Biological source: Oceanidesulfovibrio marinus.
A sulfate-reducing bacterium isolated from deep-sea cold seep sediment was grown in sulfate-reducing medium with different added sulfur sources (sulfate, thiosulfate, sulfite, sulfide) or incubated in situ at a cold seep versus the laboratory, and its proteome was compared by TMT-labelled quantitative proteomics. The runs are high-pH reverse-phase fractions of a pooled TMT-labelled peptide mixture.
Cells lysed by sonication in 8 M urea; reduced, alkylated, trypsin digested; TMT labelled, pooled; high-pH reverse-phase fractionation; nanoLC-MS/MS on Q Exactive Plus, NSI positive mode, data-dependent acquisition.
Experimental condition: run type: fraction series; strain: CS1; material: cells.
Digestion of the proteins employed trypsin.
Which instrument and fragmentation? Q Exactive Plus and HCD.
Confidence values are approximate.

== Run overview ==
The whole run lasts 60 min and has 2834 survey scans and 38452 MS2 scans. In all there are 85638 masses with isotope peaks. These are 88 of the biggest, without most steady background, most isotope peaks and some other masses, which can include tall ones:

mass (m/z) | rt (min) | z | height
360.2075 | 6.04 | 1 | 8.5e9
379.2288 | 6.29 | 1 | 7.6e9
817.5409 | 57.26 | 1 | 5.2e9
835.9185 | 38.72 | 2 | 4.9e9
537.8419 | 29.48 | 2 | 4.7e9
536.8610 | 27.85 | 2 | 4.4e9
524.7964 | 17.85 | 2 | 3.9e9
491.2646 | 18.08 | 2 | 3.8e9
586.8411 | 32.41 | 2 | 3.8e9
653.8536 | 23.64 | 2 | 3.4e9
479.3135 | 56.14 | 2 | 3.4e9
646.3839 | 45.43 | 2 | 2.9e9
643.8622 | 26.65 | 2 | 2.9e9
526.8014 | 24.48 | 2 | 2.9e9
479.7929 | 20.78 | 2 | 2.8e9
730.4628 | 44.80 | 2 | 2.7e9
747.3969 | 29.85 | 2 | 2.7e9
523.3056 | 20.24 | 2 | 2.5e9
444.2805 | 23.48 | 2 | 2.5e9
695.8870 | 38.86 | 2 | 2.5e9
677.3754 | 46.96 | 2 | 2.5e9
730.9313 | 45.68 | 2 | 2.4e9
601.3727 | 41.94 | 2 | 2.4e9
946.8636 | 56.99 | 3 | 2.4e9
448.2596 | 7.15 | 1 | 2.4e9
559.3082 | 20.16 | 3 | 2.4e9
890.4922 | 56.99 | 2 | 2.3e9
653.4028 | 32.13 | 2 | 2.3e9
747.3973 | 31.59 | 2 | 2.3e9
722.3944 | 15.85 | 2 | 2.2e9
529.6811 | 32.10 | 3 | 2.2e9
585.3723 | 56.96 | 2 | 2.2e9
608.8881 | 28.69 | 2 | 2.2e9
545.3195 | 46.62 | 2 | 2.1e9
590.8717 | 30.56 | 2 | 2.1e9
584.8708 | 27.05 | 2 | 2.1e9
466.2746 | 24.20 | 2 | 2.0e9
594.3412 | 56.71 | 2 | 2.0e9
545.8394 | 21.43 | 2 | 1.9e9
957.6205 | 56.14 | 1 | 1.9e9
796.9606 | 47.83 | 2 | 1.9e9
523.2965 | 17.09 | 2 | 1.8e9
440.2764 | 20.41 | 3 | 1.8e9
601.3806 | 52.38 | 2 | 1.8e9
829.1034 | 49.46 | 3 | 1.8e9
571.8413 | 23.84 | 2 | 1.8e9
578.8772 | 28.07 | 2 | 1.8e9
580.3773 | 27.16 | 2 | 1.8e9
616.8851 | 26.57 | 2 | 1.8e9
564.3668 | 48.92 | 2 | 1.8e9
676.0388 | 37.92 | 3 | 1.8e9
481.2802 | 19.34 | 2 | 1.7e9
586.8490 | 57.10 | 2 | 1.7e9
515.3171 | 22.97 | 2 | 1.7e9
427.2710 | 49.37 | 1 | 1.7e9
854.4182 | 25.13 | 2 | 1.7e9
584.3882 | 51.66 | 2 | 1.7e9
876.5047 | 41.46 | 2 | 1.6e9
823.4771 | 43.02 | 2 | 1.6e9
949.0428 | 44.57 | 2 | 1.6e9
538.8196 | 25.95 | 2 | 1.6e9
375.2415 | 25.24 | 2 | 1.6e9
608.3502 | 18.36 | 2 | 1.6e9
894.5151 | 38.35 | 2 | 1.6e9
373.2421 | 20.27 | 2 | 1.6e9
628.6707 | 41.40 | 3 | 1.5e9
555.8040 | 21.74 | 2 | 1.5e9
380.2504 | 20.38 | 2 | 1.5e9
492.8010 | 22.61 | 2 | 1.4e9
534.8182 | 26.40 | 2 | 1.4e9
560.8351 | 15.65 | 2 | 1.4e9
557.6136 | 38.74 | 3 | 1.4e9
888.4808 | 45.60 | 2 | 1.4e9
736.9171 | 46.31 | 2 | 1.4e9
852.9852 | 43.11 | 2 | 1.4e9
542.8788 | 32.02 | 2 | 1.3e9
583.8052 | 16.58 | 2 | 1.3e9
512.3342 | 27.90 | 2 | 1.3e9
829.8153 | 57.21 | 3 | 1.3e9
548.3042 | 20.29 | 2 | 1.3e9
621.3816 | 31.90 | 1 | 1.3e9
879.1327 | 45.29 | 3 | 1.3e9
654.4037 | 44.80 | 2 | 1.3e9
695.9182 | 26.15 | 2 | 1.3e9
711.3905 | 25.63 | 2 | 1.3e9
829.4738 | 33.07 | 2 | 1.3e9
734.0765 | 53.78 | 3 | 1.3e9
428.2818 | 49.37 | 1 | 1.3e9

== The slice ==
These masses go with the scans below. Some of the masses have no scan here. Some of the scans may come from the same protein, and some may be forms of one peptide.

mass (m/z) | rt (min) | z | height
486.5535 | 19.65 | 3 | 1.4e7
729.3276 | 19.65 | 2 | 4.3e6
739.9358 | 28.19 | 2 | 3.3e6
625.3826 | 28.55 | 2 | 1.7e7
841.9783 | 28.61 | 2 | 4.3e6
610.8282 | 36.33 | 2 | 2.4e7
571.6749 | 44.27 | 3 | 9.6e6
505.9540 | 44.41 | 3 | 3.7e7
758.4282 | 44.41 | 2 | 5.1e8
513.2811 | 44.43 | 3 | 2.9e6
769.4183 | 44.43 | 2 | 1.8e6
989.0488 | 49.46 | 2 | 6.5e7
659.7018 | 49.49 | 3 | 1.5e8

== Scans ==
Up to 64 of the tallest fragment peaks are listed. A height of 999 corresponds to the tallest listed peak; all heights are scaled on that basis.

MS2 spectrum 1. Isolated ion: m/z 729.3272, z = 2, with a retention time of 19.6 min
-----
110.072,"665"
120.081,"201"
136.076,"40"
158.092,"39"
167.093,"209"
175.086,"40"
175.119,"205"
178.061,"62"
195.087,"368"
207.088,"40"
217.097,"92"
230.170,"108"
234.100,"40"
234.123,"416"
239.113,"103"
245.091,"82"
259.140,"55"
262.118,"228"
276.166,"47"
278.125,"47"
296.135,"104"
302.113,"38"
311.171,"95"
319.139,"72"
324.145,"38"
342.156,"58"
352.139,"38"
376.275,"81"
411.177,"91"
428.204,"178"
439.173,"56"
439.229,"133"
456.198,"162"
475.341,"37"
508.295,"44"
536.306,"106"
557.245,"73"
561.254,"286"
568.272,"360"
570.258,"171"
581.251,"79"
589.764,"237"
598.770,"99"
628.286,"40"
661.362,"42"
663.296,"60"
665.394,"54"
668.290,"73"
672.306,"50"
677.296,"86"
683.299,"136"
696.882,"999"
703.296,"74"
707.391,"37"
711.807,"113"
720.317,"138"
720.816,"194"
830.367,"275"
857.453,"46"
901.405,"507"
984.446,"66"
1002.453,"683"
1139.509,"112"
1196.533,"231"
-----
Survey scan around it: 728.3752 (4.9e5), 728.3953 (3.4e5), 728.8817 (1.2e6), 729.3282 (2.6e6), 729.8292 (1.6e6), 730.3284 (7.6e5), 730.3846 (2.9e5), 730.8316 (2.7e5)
Shortlist:
- NFGHTAFDEYTR, probability 99%
Assignments:
m/z 1002.453: y8
m/z 110.072: imm(H)
m/z 901.405: y7
m/z 234.123: a2
m/z 195.087: internal GH
m/z 568.272: y4
m/z 561.254: y9-H2O^2+
m/z 830.367: y6
m/z 589.764: y10-H2O^2+
m/z 1196.533: y10
m/z 262.118: b2
m/z 167.093: internal GH-CO
m/z 175.119: y1
m/z 120.081: imm(F)
m/z 720.816: parent-NH3^2+
m/z 428.204: a4
m/z 570.258: y9^2+
m/z 456.198: b4
m/z 720.317: parent-H2O^2+
m/z 683.299: y5
m/z 439.229: y3
m/z 1139.509: y9
m/z 296.135: internal GHT
m/z 239.113: internal HT
m/z 598.770: y10^2+
m/z 245.091: b2-NH3
m/z 557.245: b5
m/z 319.139: b3
m/z 984.446: y8-H2O
m/z 663.296: y11-H2O^2+
m/z 342.156: internal FGH
m/z 439.173: b4-NH3
m/z 259.140: y2-NH3
m/z 672.306: y11^2+
m/z 278.125: internal GHT-H2O
m/z 276.166: y2
m/z 628.286: b6
m/z 136.076: imm(Y)
m/z 158.092: y1-NH3
m/z 302.113: b3-NH3

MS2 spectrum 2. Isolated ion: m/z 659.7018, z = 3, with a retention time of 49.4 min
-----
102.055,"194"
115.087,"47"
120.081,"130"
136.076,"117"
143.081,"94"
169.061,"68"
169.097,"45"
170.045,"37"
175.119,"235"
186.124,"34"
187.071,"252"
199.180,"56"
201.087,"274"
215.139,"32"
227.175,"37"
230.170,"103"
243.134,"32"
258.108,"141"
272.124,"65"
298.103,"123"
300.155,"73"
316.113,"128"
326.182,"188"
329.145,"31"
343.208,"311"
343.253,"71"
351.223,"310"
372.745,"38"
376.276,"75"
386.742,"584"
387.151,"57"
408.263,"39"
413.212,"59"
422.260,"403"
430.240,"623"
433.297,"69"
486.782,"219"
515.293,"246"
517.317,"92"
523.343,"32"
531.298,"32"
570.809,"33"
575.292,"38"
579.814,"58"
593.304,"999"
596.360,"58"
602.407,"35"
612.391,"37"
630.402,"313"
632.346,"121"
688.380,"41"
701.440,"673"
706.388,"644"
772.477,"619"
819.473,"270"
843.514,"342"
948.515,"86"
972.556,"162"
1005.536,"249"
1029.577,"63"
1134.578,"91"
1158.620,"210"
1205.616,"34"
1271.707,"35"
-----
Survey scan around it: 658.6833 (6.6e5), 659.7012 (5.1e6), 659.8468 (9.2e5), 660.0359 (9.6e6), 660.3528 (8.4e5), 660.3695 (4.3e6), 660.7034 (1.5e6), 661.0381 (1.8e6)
Shortlist:
- (tmt)-ISSLAAAEGELLYSPAR, probability 99%
Assignments:
m/z 593.304: y5
m/z 701.440: b5
m/z 706.388: y6
m/z 430.240: y4
m/z 772.477: b6
m/z 843.514: b7
m/z 630.402: b4
m/z 343.208: y3
m/z 201.087: internal AE
m/z 819.473: y7
m/z 187.071: internal EG
m/z 1005.536: y9
m/z 175.119: y1
m/z 1158.620: b10
m/z 102.055: imm(E)
m/z 326.182: y3-NH3
m/z 972.556: b8
m/z 258.108: internal AEG
m/z 316.113: internal EGE
m/z 298.103: internal EGE-H2O
m/z 136.076: imm(Y)
m/z 230.170: tag ion
m/z 143.081: internal AA
m/z 517.317: b3
m/z 1134.578: y10
m/z 948.515: y8
m/z 300.155: internal GEL
m/z 343.253: b1
m/z 169.061: internal EG-H2O
m/z 272.124: internal AAE
m/z 1029.577: b9
m/z 413.212: y4-NH3
m/z 387.151: internal AEGE
m/z 199.180: internal LL-CO
m/z 115.087: internal AA-CO
m/z 169.097: internal PA
m/z 688.380: y6-H2O
m/z 575.292: y5-H2O
m/z 227.175: internal LL
m/z 612.391: b4-H2O
m/z 602.407: a4
m/z 1271.707: b11
m/z 1205.616: y11
m/z 243.134: internal EL
m/z 215.139: internal EL-CO
m/z 329.145: internal AAEG

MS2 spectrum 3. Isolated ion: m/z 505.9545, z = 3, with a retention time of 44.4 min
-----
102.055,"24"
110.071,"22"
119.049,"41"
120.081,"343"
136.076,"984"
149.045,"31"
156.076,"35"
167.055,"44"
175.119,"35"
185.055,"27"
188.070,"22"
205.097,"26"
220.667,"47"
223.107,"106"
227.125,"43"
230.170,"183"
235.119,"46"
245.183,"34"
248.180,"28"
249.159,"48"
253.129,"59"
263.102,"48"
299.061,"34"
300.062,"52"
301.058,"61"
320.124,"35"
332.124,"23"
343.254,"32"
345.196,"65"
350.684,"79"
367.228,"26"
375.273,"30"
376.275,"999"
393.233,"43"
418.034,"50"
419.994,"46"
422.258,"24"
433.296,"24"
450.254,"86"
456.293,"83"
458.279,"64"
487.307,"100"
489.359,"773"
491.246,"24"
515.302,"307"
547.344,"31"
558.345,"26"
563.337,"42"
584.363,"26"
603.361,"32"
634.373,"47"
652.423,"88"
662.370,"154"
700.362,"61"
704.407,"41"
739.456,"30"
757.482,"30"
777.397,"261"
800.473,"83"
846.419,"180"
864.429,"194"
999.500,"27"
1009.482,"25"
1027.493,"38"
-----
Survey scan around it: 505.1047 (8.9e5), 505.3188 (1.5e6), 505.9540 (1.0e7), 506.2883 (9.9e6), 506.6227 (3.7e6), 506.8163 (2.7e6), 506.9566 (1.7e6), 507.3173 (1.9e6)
Shortlist:
- (tmt)-DLGFDSYLK(tmt), probability 99%
Assignments:
m/z 376.275: y1
m/z 136.076: imm(Y)
m/z 489.359: y2
m/z 120.081: imm(F)
m/z 515.302: b3
m/z 777.397: b5
m/z 864.429: b6
m/z 230.170: tag ion
m/z 846.419: b6-H2O
m/z 662.370: b4
m/z 487.307: a3
m/z 652.423: y3
m/z 345.196: b1
m/z 458.279: b2
m/z 263.102: internal FD
m/z 634.373: a4
m/z 1027.493: b7
m/z 320.124: internal GFD
m/z 245.183: y2^2+
m/z 739.456: y4
m/z 999.500: a7
m/z 205.097: internal GF
m/z 1009.482: b7-H2O

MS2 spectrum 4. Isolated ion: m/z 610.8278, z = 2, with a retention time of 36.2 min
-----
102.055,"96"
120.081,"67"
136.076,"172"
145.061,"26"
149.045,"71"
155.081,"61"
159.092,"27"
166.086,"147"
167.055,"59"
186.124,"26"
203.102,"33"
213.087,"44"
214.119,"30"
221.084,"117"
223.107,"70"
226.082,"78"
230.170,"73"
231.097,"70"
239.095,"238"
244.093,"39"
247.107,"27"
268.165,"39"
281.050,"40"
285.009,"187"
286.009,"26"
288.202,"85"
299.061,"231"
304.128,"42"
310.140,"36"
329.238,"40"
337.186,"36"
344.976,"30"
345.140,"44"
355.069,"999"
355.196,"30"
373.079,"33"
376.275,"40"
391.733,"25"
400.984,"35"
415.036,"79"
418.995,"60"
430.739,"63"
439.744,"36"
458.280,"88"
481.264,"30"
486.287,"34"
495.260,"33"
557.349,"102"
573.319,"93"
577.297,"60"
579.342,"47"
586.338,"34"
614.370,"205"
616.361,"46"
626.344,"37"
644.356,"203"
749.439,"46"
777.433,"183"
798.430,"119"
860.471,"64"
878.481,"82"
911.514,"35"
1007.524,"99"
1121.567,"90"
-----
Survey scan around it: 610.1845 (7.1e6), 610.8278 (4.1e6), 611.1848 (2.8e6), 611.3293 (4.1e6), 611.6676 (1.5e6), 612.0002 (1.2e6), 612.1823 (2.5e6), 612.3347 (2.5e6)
Shortlist:
- (tmt)-QGASAPGLSGF, probability 98%
Assignments:
m/z 644.356: b5
m/z 166.086: y1
m/z 798.430: b7
m/z 573.319: b4
m/z 230.170: tag ion
m/z 223.107: y2
m/z 120.081: imm(F)
m/z 577.297: y6
m/z 616.361: a5
m/z 626.344: b5-H2O
m/z 310.140: y3
m/z 911.514: b8
m/z 486.287: b3

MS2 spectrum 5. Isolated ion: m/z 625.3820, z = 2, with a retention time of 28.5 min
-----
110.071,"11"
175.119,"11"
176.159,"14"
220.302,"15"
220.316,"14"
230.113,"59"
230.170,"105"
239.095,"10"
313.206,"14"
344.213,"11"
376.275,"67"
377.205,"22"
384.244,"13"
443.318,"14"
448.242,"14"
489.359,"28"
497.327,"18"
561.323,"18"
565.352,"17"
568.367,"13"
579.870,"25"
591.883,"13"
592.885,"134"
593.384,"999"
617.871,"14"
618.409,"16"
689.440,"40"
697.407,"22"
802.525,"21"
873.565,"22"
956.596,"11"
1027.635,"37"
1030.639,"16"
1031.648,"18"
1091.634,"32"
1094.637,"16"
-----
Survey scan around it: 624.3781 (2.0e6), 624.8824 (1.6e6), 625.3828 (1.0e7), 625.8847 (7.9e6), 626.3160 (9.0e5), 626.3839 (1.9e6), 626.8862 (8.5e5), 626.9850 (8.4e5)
Shortlist:
- (tmt)-M(ox)AIAEIK(tmt), probability 90%
Assignments:
m/z 593.384: parent-CH4SO^2+
m/z 230.170: tag ion
m/z 376.275: y1
m/z 689.440: y4
m/z 489.359: y2
m/z 873.565: y6
m/z 377.205: b1
m/z 697.407: b5-CH4SO
m/z 802.525: y5
m/z 561.323: b3
m/z 497.327: b3-CH4SO
m/z 448.242: b2
m/z 384.244: b2-CH4SO
m/z 568.367: b4-CH4SO

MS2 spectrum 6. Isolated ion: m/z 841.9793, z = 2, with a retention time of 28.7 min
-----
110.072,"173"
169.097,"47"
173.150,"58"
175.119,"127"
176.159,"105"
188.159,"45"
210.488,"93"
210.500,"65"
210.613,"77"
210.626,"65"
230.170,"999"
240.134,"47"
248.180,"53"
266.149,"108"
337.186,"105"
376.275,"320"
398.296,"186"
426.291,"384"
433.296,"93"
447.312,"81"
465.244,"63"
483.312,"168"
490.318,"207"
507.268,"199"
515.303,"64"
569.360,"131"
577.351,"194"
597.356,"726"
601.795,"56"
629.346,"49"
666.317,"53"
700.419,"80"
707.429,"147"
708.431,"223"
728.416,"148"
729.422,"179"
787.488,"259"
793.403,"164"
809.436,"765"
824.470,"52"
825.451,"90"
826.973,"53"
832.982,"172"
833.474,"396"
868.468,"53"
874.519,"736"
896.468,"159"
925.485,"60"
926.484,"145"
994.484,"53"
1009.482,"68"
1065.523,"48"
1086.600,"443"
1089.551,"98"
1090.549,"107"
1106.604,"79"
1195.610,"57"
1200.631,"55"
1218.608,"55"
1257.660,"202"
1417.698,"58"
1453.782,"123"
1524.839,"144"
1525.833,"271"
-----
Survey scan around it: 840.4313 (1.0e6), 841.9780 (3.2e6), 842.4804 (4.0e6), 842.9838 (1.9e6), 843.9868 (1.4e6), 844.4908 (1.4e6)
Shortlist:
- (tmt)-PVGNPDSPLSGGK(tmt), probability 99%
Assignments:
m/z 230.170: tag ion
m/z 809.436: b6
m/z 874.519: y7
m/z 597.356: b4
m/z 1086.600: y9
m/z 426.291: b2
m/z 376.275: y1
m/z 787.488: y6
m/z 490.318: y3
m/z 1257.660: y11
m/z 577.351: y4
m/z 398.296: a2
m/z 483.312: b3
m/z 896.468: b7
m/z 569.360: a4
m/z 433.296: y2
m/z 1106.604: b9
m/z 1200.631: y10
m/z 868.468: a7

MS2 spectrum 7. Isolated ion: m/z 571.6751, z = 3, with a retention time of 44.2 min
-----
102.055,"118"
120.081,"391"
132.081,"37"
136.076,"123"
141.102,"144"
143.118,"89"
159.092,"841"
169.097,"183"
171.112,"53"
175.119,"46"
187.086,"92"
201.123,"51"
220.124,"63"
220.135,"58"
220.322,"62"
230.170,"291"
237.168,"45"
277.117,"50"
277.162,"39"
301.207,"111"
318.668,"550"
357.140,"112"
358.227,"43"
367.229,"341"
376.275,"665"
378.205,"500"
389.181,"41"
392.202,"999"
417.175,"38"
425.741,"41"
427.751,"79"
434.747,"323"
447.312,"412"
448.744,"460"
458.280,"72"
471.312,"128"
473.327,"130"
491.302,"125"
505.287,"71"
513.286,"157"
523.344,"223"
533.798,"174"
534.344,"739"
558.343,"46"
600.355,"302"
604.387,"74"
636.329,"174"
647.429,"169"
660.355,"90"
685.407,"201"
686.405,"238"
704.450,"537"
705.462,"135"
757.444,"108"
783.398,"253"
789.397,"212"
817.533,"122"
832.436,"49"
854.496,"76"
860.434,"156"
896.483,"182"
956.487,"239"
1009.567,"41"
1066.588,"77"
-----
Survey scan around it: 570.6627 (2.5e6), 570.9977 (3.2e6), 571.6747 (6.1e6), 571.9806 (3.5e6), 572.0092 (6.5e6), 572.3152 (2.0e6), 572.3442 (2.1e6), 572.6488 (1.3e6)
Shortlist:
- (tmt)-HPGDFLLGLSAK(tmt), probability 99%
Assignments:
m/z 392.202: b5^2+
m/z 534.344: y3
m/z 376.275: y1
m/z 318.668: b4^2+
m/z 704.450: y5
m/z 448.744: b6^2+
m/z 447.312: y2
m/z 120.081: imm(F)
m/z 367.229: b1
m/z 230.170: tag ion
m/z 783.398: b5
m/z 896.483: b6
m/z 636.329: b4
m/z 533.798: b8^2+
m/z 647.429: y4
m/z 817.533: y6
m/z 143.118: internal LG-CO
m/z 1066.588: b8
m/z 505.287: b7^2+
m/z 171.112: internal LG
m/z 201.123: internal LS
m/z 1009.567: b7
m/z 417.175: internal PGDF

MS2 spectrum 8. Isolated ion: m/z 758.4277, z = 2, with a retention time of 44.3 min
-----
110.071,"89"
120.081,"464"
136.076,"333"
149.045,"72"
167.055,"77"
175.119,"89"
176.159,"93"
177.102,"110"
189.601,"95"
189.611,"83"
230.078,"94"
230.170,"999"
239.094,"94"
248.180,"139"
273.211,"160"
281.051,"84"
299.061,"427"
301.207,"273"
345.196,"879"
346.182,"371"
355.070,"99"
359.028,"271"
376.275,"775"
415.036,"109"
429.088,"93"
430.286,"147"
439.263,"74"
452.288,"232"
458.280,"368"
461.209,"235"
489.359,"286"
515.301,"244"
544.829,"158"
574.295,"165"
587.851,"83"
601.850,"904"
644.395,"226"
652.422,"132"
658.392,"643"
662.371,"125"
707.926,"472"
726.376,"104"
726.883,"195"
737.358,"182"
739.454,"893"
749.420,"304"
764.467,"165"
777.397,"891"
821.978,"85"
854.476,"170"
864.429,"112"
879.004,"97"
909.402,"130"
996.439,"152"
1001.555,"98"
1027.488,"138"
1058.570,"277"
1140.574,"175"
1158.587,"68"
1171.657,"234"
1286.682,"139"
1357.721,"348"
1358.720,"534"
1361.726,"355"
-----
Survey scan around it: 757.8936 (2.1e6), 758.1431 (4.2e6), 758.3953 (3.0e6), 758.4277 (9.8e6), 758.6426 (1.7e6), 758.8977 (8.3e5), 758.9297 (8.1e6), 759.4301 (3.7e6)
The same neutral mass as scan 3, at another charge and at about the same time. Shared peaks include scan 3's b4, b5, b6, b7, y1, y2, y3 and y4.
Shortlist:
- (tmt)-DLGFDSYLK(tmt), probability 99%
Assignments:
m/z 230.170: tag ion
m/z 739.454: y4
m/z 777.397: b5
m/z 345.196: b1
m/z 376.275: y1
m/z 120.081: imm(F)
m/z 458.280: b2
m/z 136.076: imm(Y)
m/z 749.420: parent-H2O^2+
m/z 489.359: y2
m/z 1058.570: y7
m/z 515.301: b3
m/z 1171.657: y8
m/z 1140.574: b8
m/z 854.476: y5
m/z 430.286: a2
m/z 1027.488: b7
m/z 652.422: y3
m/z 662.371: b4
m/z 864.429: b6
m/z 1001.555: y6

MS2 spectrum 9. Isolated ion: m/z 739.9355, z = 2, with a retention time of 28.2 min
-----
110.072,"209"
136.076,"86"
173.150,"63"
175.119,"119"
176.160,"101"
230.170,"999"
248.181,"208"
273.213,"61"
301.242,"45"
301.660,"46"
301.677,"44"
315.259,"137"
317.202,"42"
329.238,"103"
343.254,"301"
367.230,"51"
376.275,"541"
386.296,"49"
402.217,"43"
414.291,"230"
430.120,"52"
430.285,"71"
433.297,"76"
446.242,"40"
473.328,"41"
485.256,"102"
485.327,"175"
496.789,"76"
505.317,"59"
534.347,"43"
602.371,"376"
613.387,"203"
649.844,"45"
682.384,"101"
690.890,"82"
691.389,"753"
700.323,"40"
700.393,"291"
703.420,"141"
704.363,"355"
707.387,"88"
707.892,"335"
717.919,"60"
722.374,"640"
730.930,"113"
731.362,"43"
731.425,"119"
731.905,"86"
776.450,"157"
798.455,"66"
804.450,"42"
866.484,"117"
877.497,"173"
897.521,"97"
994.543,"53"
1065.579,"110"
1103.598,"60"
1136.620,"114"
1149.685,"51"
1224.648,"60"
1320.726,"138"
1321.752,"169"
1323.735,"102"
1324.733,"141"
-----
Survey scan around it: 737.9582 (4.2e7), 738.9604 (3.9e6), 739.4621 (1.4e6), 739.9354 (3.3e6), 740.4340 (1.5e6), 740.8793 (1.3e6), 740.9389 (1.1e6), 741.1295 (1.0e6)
Shortlist:
- (tmt)-LAAQYTPEK(tmt), probability 99%
Assignments:
m/z 230.170: tag ion
m/z 376.275: y1
m/z 602.371: y3
m/z 343.254: b1
m/z 414.291: b2
m/z 613.387: b4
m/z 485.327: b3
m/z 877.497: b6
m/z 776.450: b5
m/z 703.420: y4
m/z 315.259: a1
m/z 731.425: parent-NH3^2+
m/z 866.484: y5
m/z 1136.620: y8
m/z 730.930: parent-H2O^2+
m/z 1065.579: y7
m/z 136.076: imm(Y)
m/z 1103.598: b8
m/z 505.317: y2
m/z 994.543: y6
m/z 386.296: a2

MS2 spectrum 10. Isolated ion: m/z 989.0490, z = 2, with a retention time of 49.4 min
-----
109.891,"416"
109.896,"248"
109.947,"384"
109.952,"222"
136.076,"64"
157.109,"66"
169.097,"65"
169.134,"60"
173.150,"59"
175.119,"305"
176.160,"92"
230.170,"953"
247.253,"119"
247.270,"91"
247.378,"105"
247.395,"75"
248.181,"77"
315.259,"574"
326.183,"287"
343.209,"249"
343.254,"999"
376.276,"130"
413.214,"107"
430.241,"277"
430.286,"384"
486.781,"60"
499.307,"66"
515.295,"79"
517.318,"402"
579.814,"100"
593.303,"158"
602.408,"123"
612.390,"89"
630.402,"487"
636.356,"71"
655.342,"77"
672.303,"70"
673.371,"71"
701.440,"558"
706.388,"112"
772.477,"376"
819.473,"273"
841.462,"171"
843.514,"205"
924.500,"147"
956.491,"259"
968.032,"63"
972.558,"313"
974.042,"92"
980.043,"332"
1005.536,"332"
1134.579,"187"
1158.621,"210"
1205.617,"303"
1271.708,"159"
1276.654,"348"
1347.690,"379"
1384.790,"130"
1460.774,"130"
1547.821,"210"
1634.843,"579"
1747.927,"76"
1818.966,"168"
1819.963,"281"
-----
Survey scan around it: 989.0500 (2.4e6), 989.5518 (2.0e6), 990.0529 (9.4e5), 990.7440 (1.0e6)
Same neutral mass as scan 2, in a different charge state and at about the same time. Recurring here: that scan's y3, y4, y5, y6, y7, y9, y10 and y11.
Shortlist:
- (tmt)-ISSLAAAEGELLYSPAR, probability 99%
Assignments:
m/z 343.254: b1
m/z 230.170: tag ion
m/z 1634.843: y16
m/z 315.259: a1
m/z 701.440: b5
m/z 630.402: b4
m/z 517.318: b3
m/z 430.286: b2
m/z 1347.690: y13
m/z 772.477: b6
m/z 1276.654: y12
m/z 1005.536: y9
m/z 980.043: parent-H2O^2+
m/z 972.558: b8
m/z 175.119: y1
m/z 1205.617: y11
m/z 326.183: y3-NH3
m/z 430.241: y4
m/z 819.473: y7
m/z 343.209: y3
m/z 1158.621: b10
m/z 843.514: b7
m/z 1134.579: y10
m/z 1271.708: b11
m/z 593.303: y5
m/z 1384.790: b12
m/z 1460.774: y14
m/z 602.408: a4
m/z 706.388: y6
m/z 413.214: y4-NH3
m/z 612.390: b4-H2O
m/z 157.109: y1-H2O
m/z 499.307: b3-H2O
m/z 169.097: internal PA
m/z 136.076: imm(Y)

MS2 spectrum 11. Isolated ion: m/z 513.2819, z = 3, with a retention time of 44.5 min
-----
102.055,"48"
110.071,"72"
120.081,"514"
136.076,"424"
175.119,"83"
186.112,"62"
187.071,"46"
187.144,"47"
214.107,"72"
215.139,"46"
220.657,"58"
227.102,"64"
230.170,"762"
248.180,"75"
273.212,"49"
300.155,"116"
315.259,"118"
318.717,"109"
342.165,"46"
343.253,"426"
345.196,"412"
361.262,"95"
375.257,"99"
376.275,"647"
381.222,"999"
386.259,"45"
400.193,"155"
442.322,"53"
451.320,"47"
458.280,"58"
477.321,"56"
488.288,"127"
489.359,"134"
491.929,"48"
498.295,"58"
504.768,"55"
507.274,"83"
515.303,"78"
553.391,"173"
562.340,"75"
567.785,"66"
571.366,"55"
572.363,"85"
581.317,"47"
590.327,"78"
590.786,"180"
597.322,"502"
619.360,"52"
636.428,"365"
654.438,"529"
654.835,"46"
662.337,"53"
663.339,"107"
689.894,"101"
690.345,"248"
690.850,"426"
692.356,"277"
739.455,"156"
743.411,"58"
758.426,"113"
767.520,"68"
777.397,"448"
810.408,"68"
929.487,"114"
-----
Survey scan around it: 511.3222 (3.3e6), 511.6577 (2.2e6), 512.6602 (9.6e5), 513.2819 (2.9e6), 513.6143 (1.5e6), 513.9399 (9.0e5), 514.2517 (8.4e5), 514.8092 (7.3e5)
Against scan 3, the neutral mass is about 21.98 Da heavier. The peaks in common include scan 3's b1, b2, b3, y1, y2 and y4.
Shortlist:
- (tmt)-DLGFDSYLK(tmt) + a sodium ion in place of a proton (+21.982 Da) (site open), probability 90%
Assignments:
m/z 230.170: tag ion
m/z 376.275: y1
m/z 120.081: imm(F)
m/z 597.322: y8^2+
m/z 136.076: imm(Y)
m/z 345.196: b1
m/z 739.455: y4
m/z 489.359: y2
m/z 507.274: parent-H2O^3+
m/z 515.303: b3
m/z 458.280: b2

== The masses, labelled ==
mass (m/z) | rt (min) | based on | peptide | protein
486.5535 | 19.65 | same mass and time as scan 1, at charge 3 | NFGHTAFDEYTR | Molybdopterin oxidoreductase (A0ABX6NFB7)
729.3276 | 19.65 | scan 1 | NFGHTAFDEYTR | Molybdopterin oxidoreductase (A0ABX6NFB7)
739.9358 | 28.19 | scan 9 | (tmt)-LAAQYTPEK(tmt) | Molybdopterin oxidoreductase (A0ABX6NFB7)
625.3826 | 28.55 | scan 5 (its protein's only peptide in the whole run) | (tmt)-M(ox)AIAEIK(tmt) | Altronate hydrolase (A0A6P1ZDA7) (rests on one peptide)
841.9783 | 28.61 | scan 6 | (tmt)-PVGNPDSPLSGGK(tmt) | Molybdopterin oxidoreductase (A0ABX6NFB7)
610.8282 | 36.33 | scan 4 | (tmt)-QGASAPGLSGF | Molybdopterin oxidoreductase (A0ABX6NFB7)
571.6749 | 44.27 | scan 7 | (tmt)-HPGDFLLGLSAK(tmt) | Molybdopterin oxidoreductase (A0ABX6NFB7)
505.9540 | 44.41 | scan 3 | (tmt)-DLGFDSYLK(tmt) | Molybdopterin oxidoreductase (A0ABX6NFB7)
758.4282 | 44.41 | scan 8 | (tmt)-DLGFDSYLK(tmt) | Molybdopterin oxidoreductase (A0ABX6NFB7)
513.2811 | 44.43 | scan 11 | (tmt)-DLGFDSYLK(tmt) with a sodium ion in place of a proton (+21.982 Da); the site is not settled | Molybdopterin oxidoreductase (A0ABX6NFB7)
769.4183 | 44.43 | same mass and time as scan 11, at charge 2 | (tmt)-DLGFDSYLK(tmt) plus a sodium ion in place of a proton (+21.982 Da), site not determined | Molybdopterin oxidoreductase (A0ABX6NFB7)
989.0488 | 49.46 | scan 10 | (tmt)-ISSLAAAEGELLYSPAR | Molybdopterin oxidoreductase (A0ABX6NFB7)
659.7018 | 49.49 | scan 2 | (tmt)-ISSLAAAEGELLYSPAR | Molybdopterin oxidoreductase (A0ABX6NFB7)

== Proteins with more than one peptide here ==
- Scans 1, 2, 3, 4, 6, 7, 8, 9, 10 and 11: 7 peptides of Molybdopterin oxidoreductase (E8L03_08255, A0ABX6NFB7). These scans cover residues 78-107, 278-288, 291-299, 477-488, 492-500 and 636-647 of its 680 residues.